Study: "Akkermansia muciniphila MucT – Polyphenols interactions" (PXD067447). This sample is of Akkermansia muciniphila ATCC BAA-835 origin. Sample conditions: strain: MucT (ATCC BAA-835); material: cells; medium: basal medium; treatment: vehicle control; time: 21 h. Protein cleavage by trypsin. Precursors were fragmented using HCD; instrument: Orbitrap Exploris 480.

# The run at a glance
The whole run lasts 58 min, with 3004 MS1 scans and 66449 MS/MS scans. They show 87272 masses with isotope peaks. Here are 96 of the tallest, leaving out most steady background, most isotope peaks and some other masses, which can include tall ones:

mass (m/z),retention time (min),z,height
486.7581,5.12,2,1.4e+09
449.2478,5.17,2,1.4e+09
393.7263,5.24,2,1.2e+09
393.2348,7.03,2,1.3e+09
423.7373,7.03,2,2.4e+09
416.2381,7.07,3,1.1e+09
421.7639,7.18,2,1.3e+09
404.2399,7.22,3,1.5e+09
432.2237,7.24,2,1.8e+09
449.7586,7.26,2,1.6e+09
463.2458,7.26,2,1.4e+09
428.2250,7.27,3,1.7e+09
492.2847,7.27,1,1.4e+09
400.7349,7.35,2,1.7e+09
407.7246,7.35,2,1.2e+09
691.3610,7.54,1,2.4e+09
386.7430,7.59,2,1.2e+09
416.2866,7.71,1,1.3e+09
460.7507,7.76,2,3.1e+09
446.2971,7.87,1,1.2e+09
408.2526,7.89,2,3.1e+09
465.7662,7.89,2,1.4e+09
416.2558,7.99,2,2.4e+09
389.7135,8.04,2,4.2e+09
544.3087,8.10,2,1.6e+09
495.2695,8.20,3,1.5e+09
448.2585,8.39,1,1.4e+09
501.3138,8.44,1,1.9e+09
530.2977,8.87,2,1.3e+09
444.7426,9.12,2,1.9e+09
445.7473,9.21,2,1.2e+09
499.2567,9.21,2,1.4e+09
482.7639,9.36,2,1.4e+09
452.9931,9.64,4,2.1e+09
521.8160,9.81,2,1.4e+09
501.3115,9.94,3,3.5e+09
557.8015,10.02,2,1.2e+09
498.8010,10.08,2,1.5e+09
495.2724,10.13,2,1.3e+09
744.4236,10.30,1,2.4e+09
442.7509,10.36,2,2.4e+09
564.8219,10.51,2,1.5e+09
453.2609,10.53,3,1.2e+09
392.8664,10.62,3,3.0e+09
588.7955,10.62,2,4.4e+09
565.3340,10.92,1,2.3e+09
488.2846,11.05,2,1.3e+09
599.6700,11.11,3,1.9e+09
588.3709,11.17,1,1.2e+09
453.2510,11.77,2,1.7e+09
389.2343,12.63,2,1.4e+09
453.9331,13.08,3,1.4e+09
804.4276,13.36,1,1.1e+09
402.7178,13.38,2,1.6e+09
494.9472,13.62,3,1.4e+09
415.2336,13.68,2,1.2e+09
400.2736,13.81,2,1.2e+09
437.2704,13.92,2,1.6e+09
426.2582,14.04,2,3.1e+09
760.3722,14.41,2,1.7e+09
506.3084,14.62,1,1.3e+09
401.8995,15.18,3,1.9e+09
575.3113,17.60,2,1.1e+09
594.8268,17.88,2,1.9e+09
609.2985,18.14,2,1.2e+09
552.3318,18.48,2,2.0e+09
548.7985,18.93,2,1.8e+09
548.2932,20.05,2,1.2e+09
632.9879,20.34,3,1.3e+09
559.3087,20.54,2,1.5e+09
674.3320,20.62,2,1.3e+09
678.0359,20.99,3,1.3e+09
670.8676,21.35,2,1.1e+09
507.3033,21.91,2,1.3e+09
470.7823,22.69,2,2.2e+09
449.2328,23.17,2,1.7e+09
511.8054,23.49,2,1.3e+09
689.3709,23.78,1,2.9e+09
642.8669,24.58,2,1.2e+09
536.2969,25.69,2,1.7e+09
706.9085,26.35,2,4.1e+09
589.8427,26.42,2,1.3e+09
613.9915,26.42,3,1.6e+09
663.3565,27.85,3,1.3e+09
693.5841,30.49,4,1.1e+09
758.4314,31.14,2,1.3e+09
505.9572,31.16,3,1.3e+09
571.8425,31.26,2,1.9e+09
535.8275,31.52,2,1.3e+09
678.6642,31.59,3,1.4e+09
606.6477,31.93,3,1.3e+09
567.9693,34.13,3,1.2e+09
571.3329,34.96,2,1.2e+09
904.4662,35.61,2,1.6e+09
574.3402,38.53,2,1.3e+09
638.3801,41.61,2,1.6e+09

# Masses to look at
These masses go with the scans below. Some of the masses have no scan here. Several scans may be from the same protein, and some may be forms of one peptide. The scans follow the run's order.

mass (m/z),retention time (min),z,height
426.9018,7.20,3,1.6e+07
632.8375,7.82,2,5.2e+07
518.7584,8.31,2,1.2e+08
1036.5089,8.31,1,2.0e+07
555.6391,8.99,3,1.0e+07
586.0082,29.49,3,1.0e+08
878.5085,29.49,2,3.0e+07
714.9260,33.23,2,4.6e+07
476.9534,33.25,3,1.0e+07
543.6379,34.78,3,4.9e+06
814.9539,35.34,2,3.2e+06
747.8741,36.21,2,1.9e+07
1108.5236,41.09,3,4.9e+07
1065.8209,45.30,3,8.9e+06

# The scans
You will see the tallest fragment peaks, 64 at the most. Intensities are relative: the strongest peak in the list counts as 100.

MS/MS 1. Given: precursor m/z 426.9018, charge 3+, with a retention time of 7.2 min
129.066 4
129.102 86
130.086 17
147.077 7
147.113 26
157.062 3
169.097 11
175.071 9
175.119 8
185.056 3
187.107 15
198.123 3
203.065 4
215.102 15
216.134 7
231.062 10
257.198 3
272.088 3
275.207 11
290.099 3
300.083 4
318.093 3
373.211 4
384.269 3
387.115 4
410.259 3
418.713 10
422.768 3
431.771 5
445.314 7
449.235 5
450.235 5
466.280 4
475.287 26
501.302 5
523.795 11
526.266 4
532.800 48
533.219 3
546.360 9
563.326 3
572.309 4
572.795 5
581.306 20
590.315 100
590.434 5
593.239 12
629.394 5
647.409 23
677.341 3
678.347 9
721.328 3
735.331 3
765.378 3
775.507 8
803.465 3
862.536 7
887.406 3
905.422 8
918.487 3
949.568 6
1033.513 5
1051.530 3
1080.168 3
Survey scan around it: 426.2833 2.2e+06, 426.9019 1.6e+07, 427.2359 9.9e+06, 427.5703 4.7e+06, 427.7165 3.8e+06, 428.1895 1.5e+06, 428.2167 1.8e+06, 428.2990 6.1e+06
Potential peptides:
1. VDDSSKTTGLKK, very high
Source protein: Verru_Chthon cassette protein A (Amuc_0172, B2ULX2)
Peak labels: 129.102 y1-H2O; 130.086 y1-NH3; 147.077 internal-SS-CO; 147.113 y1; 157.062 internal-SS-H2O; 175.071 internal-SS; 185.056 internal-DS-H2O; 187.107 a2; 198.123 internal-SK-H2O; 203.065 internal-DS; 215.102 b2; 216.134 internal-SK; 231.062 internal-DD; 257.198 y2-H2O; 272.088 internal-DSS-H2O; 275.207 y2; 290.099 internal-DSS; 300.083 internal-DDS-H2O; 318.093 internal-DDS; 373.211 internal-TTGL; 422.768 y8-H2O^2; 431.771 y8^2; 445.314 y4; 466.280 y9-H2O^2; 475.287 y9^2; 523.795 y10-H2O^2; 532.800 y10^2; 546.360 y5; 581.306 y11-H2O^2; 590.315 y11^2; 629.394 y6-H2O; 647.409 y6; 775.507 y7; 862.536 y8; 949.568 y9

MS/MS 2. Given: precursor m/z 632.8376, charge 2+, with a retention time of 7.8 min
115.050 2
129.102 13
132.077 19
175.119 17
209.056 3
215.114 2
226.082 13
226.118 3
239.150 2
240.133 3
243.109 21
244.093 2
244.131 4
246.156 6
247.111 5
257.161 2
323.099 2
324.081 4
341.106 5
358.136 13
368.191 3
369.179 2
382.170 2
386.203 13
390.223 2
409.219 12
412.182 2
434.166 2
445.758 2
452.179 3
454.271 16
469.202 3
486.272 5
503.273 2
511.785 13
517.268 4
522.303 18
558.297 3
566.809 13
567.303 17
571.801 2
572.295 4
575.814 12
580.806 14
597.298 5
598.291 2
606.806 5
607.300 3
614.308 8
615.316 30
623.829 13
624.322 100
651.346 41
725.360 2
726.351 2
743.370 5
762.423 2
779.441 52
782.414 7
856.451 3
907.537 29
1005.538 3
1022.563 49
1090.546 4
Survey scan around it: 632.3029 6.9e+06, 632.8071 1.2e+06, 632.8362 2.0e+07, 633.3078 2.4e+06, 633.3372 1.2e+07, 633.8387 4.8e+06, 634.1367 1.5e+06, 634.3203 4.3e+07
Potential peptides:
1. NQDKKEIYAR, very high
Source protein: Verru_Chthon cassette protein A (Amuc_0172, B2ULX2)
Peak labels: 175.119 y1; 215.114 a2; 226.082 b2-NH3; 243.109 b2; 244.093 internal-QD; 244.131 internal-DK; 246.156 y2; 341.106 b3-NH3; 358.136 b3; 390.223 y6^2; 409.219 y3; 445.758 y7-NH3^2; 454.271 y7^2; 469.202 b4-NH3; 503.273 y8-NH3^2; 511.785 y8^2; 522.303 y4; 566.809 y9-H2O^2; 567.303 y9-NH3^2; 575.814 y9^2; 597.298 b5-NH3; 623.829 parent-H2O^2; 624.322 parent-NH3^2; 651.346 y5; 725.360 b6-H2O; 743.370 b6; 779.441 y6; 856.451 b7; 907.537 y7; 1005.538 y8-NH3; 1022.563 y8; 1090.546 b9

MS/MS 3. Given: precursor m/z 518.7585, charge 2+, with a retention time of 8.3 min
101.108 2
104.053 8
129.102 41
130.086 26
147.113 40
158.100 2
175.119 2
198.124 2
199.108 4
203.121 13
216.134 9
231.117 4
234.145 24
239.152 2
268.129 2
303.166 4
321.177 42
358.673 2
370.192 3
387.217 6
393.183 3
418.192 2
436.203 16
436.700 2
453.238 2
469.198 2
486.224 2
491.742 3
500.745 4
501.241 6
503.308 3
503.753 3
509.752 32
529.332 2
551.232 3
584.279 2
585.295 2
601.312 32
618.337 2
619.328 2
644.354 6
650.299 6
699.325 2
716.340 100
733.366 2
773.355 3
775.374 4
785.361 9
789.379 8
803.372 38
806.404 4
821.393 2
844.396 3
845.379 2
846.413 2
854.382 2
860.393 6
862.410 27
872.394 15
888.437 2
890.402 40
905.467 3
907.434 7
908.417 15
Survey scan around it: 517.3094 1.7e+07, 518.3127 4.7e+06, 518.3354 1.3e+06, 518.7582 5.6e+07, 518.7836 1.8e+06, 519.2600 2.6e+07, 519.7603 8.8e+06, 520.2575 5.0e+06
Potential peptides:
1. MVRVDDSSK, very high
Source protein: Verru_Chthon cassette protein A (Amuc_0172, B2ULX2)
Peak labels: 101.108 imm K; 104.053 imm M; 129.102 y1-H2O; 130.086 y1-NH3; 147.113 y1; 203.121 a2; 216.134 y2-H2O; 231.117 b2; 234.145 y2; 303.166 y3-H2O; 321.177 y3; 358.673 b6^2; 370.192 b3-NH3; 387.217 b3; 393.183 b7-H2O^2; 418.192 y4-H2O; 436.203 y4; 436.700 b8-H2O^2; 453.238 y8^2; 509.752 parent-H2O^2; 551.232 y5; 601.312 b5; 650.299 y6; 716.340 b6; 775.374 a7; 785.361 b7-H2O; 789.379 y7-NH3; 803.372 b7; 806.404 y7; 862.410 a8; 872.394 b8-H2O; 888.437 y8-NH3; 890.402 b8; 905.467 y8

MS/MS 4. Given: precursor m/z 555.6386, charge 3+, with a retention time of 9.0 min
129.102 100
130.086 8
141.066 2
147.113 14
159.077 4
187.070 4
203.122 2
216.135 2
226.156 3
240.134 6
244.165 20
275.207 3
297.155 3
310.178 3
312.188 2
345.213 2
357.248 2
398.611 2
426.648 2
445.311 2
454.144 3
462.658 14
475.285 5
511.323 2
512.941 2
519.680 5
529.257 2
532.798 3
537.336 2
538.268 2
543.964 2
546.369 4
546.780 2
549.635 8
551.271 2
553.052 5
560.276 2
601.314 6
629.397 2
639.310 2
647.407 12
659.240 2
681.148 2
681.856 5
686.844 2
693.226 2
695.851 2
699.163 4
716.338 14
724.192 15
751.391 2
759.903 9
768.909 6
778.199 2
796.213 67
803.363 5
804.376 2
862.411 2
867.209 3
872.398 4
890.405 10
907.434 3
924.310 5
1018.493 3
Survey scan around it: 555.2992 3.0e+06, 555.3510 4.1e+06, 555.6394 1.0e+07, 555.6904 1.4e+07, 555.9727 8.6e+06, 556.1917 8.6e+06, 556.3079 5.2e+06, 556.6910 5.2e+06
Relative to scan 1, the neutral mass is about 386.21 Da heavier. Recurring here: scan 1's y1, y2, y4, y5, y6, y9^2 and y10^2. Shifted by that mass: that scan's b2 to 601.314 (b5 here).
Potential peptides:
1. MVRVDDSSKTTGLKK, very high
Source protein: Verru_Chthon cassette protein A (Amuc_0172, B2ULX2)
Peak labels: 129.102 y1-H2O; 130.086 y1-NH3; 147.113 y1; 203.122 a2; 275.207 y2; 445.311 y4; 475.285 y9^2; 532.798 y10^2; 546.369 y5; 549.635 parent-H2O^3; 551.271 b10-H2O^2; 560.276 b10^2; 601.314 b5; 629.397 y6-H2O; 639.310 b12^2; 647.407 y6; 686.844 b13-H2O^2; 695.851 b13^2; 716.338 b6; 751.391 b14-NH3^2; 759.903 b14^2; 803.363 b7; 862.411 a8; 872.398 b8-H2O; 890.405 b8; 1018.493 b9

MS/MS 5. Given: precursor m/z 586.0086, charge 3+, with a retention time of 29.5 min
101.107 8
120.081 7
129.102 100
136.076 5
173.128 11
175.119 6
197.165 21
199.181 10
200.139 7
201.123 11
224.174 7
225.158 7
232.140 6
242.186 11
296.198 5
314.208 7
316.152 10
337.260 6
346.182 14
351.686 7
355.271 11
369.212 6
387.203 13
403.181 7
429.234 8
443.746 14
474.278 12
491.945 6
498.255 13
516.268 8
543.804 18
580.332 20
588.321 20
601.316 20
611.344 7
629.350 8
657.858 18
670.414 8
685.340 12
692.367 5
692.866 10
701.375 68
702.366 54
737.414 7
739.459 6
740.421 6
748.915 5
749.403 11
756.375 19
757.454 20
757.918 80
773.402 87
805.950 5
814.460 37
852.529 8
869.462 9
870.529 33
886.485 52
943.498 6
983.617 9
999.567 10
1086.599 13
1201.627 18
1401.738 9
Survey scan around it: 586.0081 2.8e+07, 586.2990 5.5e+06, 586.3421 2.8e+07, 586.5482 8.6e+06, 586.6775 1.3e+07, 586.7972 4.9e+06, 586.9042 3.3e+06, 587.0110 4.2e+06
Potential peptides:
1. KLISLDSLLANNKNGR, very high
Source protein: Verru_Chthon cassette protein A (Amuc_0172, B2ULX2)
Peak labels: 101.107 a1; 173.128 internal-IS-CO; 175.119 y1; 201.123 internal-IS; 224.174 b2-H2O; 225.158 b2-NH3; 232.140 y2; 242.186 b2; 296.198 internal-LIS-H2O; 314.208 internal-LIS; 316.152 internal-SLD; 337.260 b3-H2O; 346.182 y3; 351.686 y6^2; 355.271 b3; 387.203 y7^2; 403.181 internal-SLDS; 429.234 internal-ISLD; 443.746 y8^2; 474.278 y4; 543.804 y10^2; 580.332 parent-NH3^3; 588.321 y5; 601.316 y11^2; 657.858 y12^2; 670.414 b6; 685.340 y6-NH3; 692.367 y13-H2O^2; 692.866 y13-NH3^2; 701.375 y13^2; 702.366 y6; 740.421 b7-NH3; 748.915 y14-H2O^2; 749.403 y14-NH3^2; 756.375 y7-NH3; 757.918 y14^2; 773.402 y7; 805.950 y15-NH3^2; 814.460 y15^2; 869.462 y8-NH3; 870.529 b8; 886.485 y8; 983.617 b9; 999.567 y9; 1086.599 y10; 1201.627 y11; 1401.738 y13

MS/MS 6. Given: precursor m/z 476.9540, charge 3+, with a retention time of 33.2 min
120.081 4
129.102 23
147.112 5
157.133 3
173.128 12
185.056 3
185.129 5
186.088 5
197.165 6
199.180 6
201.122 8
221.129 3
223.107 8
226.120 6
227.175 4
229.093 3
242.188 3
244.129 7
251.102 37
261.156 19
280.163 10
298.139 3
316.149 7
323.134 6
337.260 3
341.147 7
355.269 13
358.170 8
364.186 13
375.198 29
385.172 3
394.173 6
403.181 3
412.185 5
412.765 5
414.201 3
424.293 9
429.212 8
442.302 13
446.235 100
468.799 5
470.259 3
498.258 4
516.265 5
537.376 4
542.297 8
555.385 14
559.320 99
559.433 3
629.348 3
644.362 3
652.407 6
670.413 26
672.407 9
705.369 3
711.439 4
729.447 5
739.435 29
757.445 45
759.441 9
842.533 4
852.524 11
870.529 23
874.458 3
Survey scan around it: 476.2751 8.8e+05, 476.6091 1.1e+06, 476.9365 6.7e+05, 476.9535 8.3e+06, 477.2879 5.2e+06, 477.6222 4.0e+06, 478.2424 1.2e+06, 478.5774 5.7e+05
Compared with scan 5, this peptide measures about 327.16 Da lighter. The peaks in common include scan 5's b2, b3, b6 and b8. Shifted by that mass: that scan's y4 to 147.112 (y1 here), y5 to 261.156 (y2 here), y6 to 375.198 (y3 here), y7 to 446.235 (y4 here), y8 to 559.320 (y5 here).
Potential peptides:
1. KLISLDSLLANNK, very high
Source protein: Verru_Chthon cassette protein A (Amuc_0172, B2ULX2)
Peak labels: 129.102 y1-H2O; 147.112 y1; 157.133 internal-LA-CO; 173.128 internal-IS-CO; 185.129 internal-LA; 186.088 internal-AN; 199.180 internal-LI-CO; 201.122 internal-IS; 227.175 internal-LI; 229.093 internal-NN; 242.188 b2; 244.129 y2-NH3; 261.156 y2; 280.163 y5^2; 298.139 internal-SLD-H2O; 316.149 internal-SLD; 337.260 b3-H2O; 355.269 b3; 358.170 y3-NH3; 375.198 y3; 403.181 internal-SLDS; 424.293 b4-H2O; 429.212 y4-NH3; 442.302 b4; 446.235 y4; 537.376 b5-H2O; 542.297 y5-NH3; 555.385 b5; 559.320 y5; 652.407 b6-H2O; 670.413 b6; 672.407 y6; 729.447 a7; 739.435 b7-H2O; 757.445 b7; 759.441 y7; 842.533 a8; 852.524 b8-H2O; 870.529 b8; 874.458 y8

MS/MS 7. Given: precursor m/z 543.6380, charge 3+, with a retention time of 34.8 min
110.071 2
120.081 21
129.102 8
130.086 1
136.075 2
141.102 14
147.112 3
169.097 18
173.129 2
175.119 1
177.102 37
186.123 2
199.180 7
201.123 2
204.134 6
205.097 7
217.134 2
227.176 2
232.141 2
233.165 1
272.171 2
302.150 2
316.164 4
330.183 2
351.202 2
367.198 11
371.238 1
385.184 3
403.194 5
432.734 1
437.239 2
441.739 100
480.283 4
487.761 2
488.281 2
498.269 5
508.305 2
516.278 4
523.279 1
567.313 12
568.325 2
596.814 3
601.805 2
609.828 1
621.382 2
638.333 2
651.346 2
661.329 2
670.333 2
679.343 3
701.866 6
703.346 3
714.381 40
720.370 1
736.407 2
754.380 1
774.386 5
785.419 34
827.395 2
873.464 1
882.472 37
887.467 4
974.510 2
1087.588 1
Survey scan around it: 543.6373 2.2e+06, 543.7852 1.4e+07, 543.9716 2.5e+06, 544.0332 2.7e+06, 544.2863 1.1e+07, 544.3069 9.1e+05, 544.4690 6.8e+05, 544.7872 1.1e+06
Potential peptides:
1. LISLDSLLANNKN(+0.98)GR, low
2. LISLDSLLAN(+0.98)NKNGR, very low
3. LISLDSLLANN(+0.98)KNGR, very low
Same sequence; the site is what is uncertain.
Source protein: Verru_Chthon cassette protein A (Amuc_0172, B2ULX2)
Peak labels (first sequence): 175.119 y1; 199.180 a2; 227.176 b2; 232.141 y2; 601.805 y11^2; 701.866 y13^2; 703.346 y6; 774.386 y7; 887.467 y8; 1087.588 y10

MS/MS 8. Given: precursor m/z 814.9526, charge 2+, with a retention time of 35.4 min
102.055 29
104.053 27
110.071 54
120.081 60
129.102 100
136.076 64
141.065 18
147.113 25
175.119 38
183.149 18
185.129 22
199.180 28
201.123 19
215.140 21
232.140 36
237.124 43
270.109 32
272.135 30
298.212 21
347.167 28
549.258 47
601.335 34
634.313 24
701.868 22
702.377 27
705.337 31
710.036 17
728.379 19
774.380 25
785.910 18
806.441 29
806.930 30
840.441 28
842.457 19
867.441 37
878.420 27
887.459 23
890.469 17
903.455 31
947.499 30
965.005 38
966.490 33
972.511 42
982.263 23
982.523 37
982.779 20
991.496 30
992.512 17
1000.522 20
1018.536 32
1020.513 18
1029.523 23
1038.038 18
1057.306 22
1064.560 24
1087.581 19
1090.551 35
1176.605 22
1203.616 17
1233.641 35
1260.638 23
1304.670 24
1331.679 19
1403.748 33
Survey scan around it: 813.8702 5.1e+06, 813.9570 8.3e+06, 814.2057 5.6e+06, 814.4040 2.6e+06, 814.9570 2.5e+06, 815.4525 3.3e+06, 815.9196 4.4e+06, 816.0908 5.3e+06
Relative to scan 5, the neutral mass is about 127.11 Da lighter. The peaks in common include that scan's y1 and y2. Moved by the same mass: scan 5's y4 to 347.167 (y3 here).
Potential peptides:
1. LISLDSLLANNKN(+0.98)GR, moderate
Source protein: Verru_Chthon cassette protein A (Amuc_0172, B2ULX2), if the peptide is right
Peak labels: 175.119 y1; 199.180 a2; 232.140 y2; 347.167 y3; 701.868 y13^2; 774.380 y7; 806.441 parent-NH3^2; 1087.581 y10

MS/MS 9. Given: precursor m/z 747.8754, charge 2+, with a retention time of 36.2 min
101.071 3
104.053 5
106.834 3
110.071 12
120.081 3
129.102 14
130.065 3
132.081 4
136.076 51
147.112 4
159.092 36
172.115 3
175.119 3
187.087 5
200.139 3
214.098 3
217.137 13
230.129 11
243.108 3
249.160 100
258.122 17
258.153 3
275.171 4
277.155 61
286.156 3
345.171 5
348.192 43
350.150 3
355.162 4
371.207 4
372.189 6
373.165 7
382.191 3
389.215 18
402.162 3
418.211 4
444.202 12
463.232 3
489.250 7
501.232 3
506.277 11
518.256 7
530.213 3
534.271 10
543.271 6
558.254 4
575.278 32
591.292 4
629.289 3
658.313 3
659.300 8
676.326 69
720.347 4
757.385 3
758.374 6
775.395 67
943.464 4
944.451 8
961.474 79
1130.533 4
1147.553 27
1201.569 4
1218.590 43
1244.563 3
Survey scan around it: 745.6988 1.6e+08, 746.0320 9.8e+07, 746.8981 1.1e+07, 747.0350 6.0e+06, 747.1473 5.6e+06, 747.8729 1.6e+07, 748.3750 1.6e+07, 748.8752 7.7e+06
Potential peptides:
1. YIAWWVTGENQK, very high
Source protein: Verru_Chthon cassette protein A (Amuc_0172, B2ULX2)
Peak labels: 101.071 imm Q; 129.102 y1-H2O; 136.076 imm Y; 147.112 y1; 159.092 imm W; 230.129 internal-AW-CO; 243.108 internal-NQ; 249.160 a2; 258.122 internal-AW; 275.171 y2; 277.155 b2; 286.156 internal-WV; 345.171 internal-WW-CO; 348.192 b3; 371.207 y3-H2O; 372.189 y3-NH3; 373.165 internal-WW; 389.215 y3; 402.162 internal-TGEN; 444.202 internal-AWW; 501.232 y4-NH3; 506.277 a4; 518.256 y4; 534.271 b4; 543.271 internal-AWWV; 558.254 y5-NH3; 575.278 y5; 658.313 y6-H2O; 659.300 y6-NH3; 676.326 y6; 720.347 b5; 757.385 y7-H2O; 758.374 y7-NH3; 775.395 y7; 943.464 y8-H2O; 944.451 y8-NH3; 961.474 y8; 1130.533 y9-NH3; 1147.553 y9; 1201.569 y10-NH3; 1218.590 y10

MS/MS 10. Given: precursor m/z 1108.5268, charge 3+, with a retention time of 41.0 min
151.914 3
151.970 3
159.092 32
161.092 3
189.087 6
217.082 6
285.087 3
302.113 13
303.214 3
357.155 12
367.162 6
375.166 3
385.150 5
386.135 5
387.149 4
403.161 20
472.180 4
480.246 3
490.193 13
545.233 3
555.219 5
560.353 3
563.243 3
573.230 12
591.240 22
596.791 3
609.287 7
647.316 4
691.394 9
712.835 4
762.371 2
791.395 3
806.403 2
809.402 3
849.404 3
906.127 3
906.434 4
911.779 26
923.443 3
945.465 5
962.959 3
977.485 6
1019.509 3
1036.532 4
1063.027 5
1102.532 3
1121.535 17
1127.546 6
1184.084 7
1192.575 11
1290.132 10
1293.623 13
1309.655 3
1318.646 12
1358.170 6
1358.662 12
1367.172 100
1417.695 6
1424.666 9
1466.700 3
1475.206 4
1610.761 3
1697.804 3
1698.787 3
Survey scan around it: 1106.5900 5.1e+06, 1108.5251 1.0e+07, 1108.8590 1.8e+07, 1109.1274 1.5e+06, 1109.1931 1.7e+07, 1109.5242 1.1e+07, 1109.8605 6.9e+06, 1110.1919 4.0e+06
Potential peptides:
1. STWDTPGPDLESLNLSSVMTAGSGNDMSAVRK, very high
Source protein: Verru_Chthon cassette protein A (Amuc_0172, B2ULX2)
Peak labels: 159.092 imm W; 161.092 a2; 189.087 b2; 217.082 internal-DT; 302.113 internal-WD; 303.214 y2; 357.155 b3-H2O; 367.162 internal-PGPD; 375.166 b3; 385.150 internal-TWD-H2O; 403.161 internal-TWD; 472.180 b4-H2O; 480.246 y9-H2O^2; 490.193 b4; 560.353 y5; 563.243 a5; 573.230 b5-H2O; 591.240 b5; 596.791 y12^2; 609.287 internal-PGPDLE; 647.316 y13^2; 691.394 y6; 712.835 y14^2; 762.371 y15^2; 849.404 y17^2; 962.959 y19^2; 977.485 y9; 1019.509 y20^2; 1063.027 y21^2; 1102.532 parent-H2O^3; 1121.535 y11; 1127.546 y22^2; 1184.084 y23^2; 1192.575 y12; 1290.132 y25^2; 1293.623 y13; 1318.646 y26^2; 1358.170 y27-H2O^2; 1358.662 y27-NH3^2; 1367.172 y27^2; 1417.695 y28^2; 1424.666 y14; 1466.700 y29-NH3^2; 1475.206 y29^2; 1610.761 y16; 1697.804 y17

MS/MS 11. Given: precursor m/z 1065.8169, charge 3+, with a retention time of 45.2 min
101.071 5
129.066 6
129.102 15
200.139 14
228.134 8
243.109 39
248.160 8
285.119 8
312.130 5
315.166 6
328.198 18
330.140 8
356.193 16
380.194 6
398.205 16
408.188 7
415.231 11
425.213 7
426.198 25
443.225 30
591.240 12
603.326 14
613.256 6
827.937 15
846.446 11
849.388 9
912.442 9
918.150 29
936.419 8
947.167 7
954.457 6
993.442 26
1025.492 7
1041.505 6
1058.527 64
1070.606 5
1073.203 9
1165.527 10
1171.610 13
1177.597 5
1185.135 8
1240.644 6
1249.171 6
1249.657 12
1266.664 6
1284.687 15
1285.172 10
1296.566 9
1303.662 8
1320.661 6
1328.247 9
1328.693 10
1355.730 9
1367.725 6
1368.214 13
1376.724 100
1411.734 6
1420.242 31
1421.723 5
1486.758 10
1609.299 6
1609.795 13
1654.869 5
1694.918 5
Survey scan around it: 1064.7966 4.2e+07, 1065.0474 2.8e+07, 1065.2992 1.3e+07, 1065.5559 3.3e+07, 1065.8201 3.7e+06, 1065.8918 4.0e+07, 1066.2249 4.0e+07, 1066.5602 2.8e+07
Potential peptides:
1. STWDTPGPDLESLNLSSVMTAGSGNDMSAVR, low
Source protein: Verru_Chthon cassette protein A (Amuc_0172, B2ULX2), if the peptide is right
Peak labels: 328.198 y3-NH3; 415.231 y4-NH3; 591.240 b5; 849.388 y8; 936.419 y9; 993.442 y10; 1165.527 y12; 1296.566 y13
Probably mixed in: GANLSPSAQNDLEVAKIMALIPDKDWNGVK, charge 3, m/z 1065.56; its peaks: 129.066 b2; 243.109 b3; 356.193 b4; 443.225 b5; 603.326 y5; 846.446 y7; 1058.527 y9; 1171.610 y10; 1284.687 y11; 1355.730 y12

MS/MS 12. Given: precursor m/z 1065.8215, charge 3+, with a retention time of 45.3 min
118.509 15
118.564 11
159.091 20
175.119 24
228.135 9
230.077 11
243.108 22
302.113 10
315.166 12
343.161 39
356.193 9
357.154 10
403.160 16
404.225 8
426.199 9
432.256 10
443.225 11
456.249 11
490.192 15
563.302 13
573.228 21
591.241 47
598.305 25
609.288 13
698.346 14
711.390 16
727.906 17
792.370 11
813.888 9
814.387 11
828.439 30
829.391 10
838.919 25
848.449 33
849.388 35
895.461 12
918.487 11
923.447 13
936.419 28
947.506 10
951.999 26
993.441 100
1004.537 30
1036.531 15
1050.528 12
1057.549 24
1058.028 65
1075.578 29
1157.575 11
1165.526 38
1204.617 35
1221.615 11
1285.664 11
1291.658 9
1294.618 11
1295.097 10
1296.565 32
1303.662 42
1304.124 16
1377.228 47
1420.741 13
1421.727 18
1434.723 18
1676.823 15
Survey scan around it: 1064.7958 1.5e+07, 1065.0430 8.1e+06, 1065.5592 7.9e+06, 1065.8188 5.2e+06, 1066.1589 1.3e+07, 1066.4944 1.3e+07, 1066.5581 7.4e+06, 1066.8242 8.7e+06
Compared with scan 10, the neutral mass is about 128.12 Da lighter. The peaks in common include that scan's b4 and b5. Moved by the same mass: that scan's y9 to 849.388 (y8 here), y11 to 993.441 (y10 here), y13 to 1165.526 (y12 here), y14 to 1296.565 (y13 here).
Potential peptides:
1. STWDTPGPDLESLNLSSVMTAGSGNDMSAVR, high
Source protein: Verru_Chthon cassette protein A (Amuc_0172, B2ULX2)
Peak labels: 159.091 imm W; 175.119 y1; 315.166 internal-SLN; 357.154 b3-H2O; 403.160 internal-TWD; 432.256 y4; 490.192 b4; 563.302 y5; 573.228 b5-H2O; 591.241 b5; 609.288 internal-PGPDLE; 792.370 y7; 849.388 y8; 936.419 y9; 993.441 y10; 1165.526 y12; 1296.565 y13
Probably mixed in: GANLSPSAQNDLEVAKIMALIPDKDWNGVK, charge 3, m/z 1065.56; its peaks: 243.108 b3; 356.193 b4; 443.225 b5; 698.346 b8

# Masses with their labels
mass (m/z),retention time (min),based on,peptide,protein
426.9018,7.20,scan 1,VDDSSKTTGLKK,Verru_Chthon cassette protein A (B2ULX2)
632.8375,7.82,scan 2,NQDKKEIYAR,Verru_Chthon cassette protein A (B2ULX2)
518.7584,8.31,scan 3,MVRVDDSSK,Verru_Chthon cassette protein A (B2ULX2)
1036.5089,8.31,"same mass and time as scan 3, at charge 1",MVRVDDSSK,Verru_Chthon cassette protein A (B2ULX2)
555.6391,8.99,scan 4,MVRVDDSSKTTGLKK,Verru_Chthon cassette protein A (B2ULX2)
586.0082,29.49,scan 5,KLISLDSLLANNKNGR,Verru_Chthon cassette protein A (B2ULX2)
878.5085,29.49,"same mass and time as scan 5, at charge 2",KLISLDSLLANNKNGR,Verru_Chthon cassette protein A (B2ULX2)
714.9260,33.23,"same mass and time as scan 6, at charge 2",KLISLDSLLANNK,Verru_Chthon cassette protein A (B2ULX2)
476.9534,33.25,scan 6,KLISLDSLLANNK,Verru_Chthon cassette protein A (B2ULX2)
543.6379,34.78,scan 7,LISLDSLLANNKN(+0.98)GR (site uncertain),Verru_Chthon cassette protein A (B2ULX2)
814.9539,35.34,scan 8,LISLDSLLANNKN(+0.98)GR (uncertain),"Verru_Chthon cassette protein A (B2ULX2), if the peptide is right"
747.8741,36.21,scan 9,YIAWWVTGENQK,Verru_Chthon cassette protein A (B2ULX2)
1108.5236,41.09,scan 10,STWDTPGPDLESLNLSSVMTAGSGNDMSAVRK,Verru_Chthon cassette protein A (B2ULX2)
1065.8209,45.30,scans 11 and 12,STWDTPGPDLESLNLSSVMTAGSGNDMSAVR,Verru_Chthon cassette protein A (B2ULX2)

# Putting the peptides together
- Scans 1, 2, 3, 4, 5, 6, 7, 9, 10 and 12: 10 peptides of Verru_Chthon cassette protein A (Amuc_0172, B2ULX2). These scans cover residues 186-210, 217-228 and 250-296 of its 1299 residues. Scans 8 and 11 may belong here too.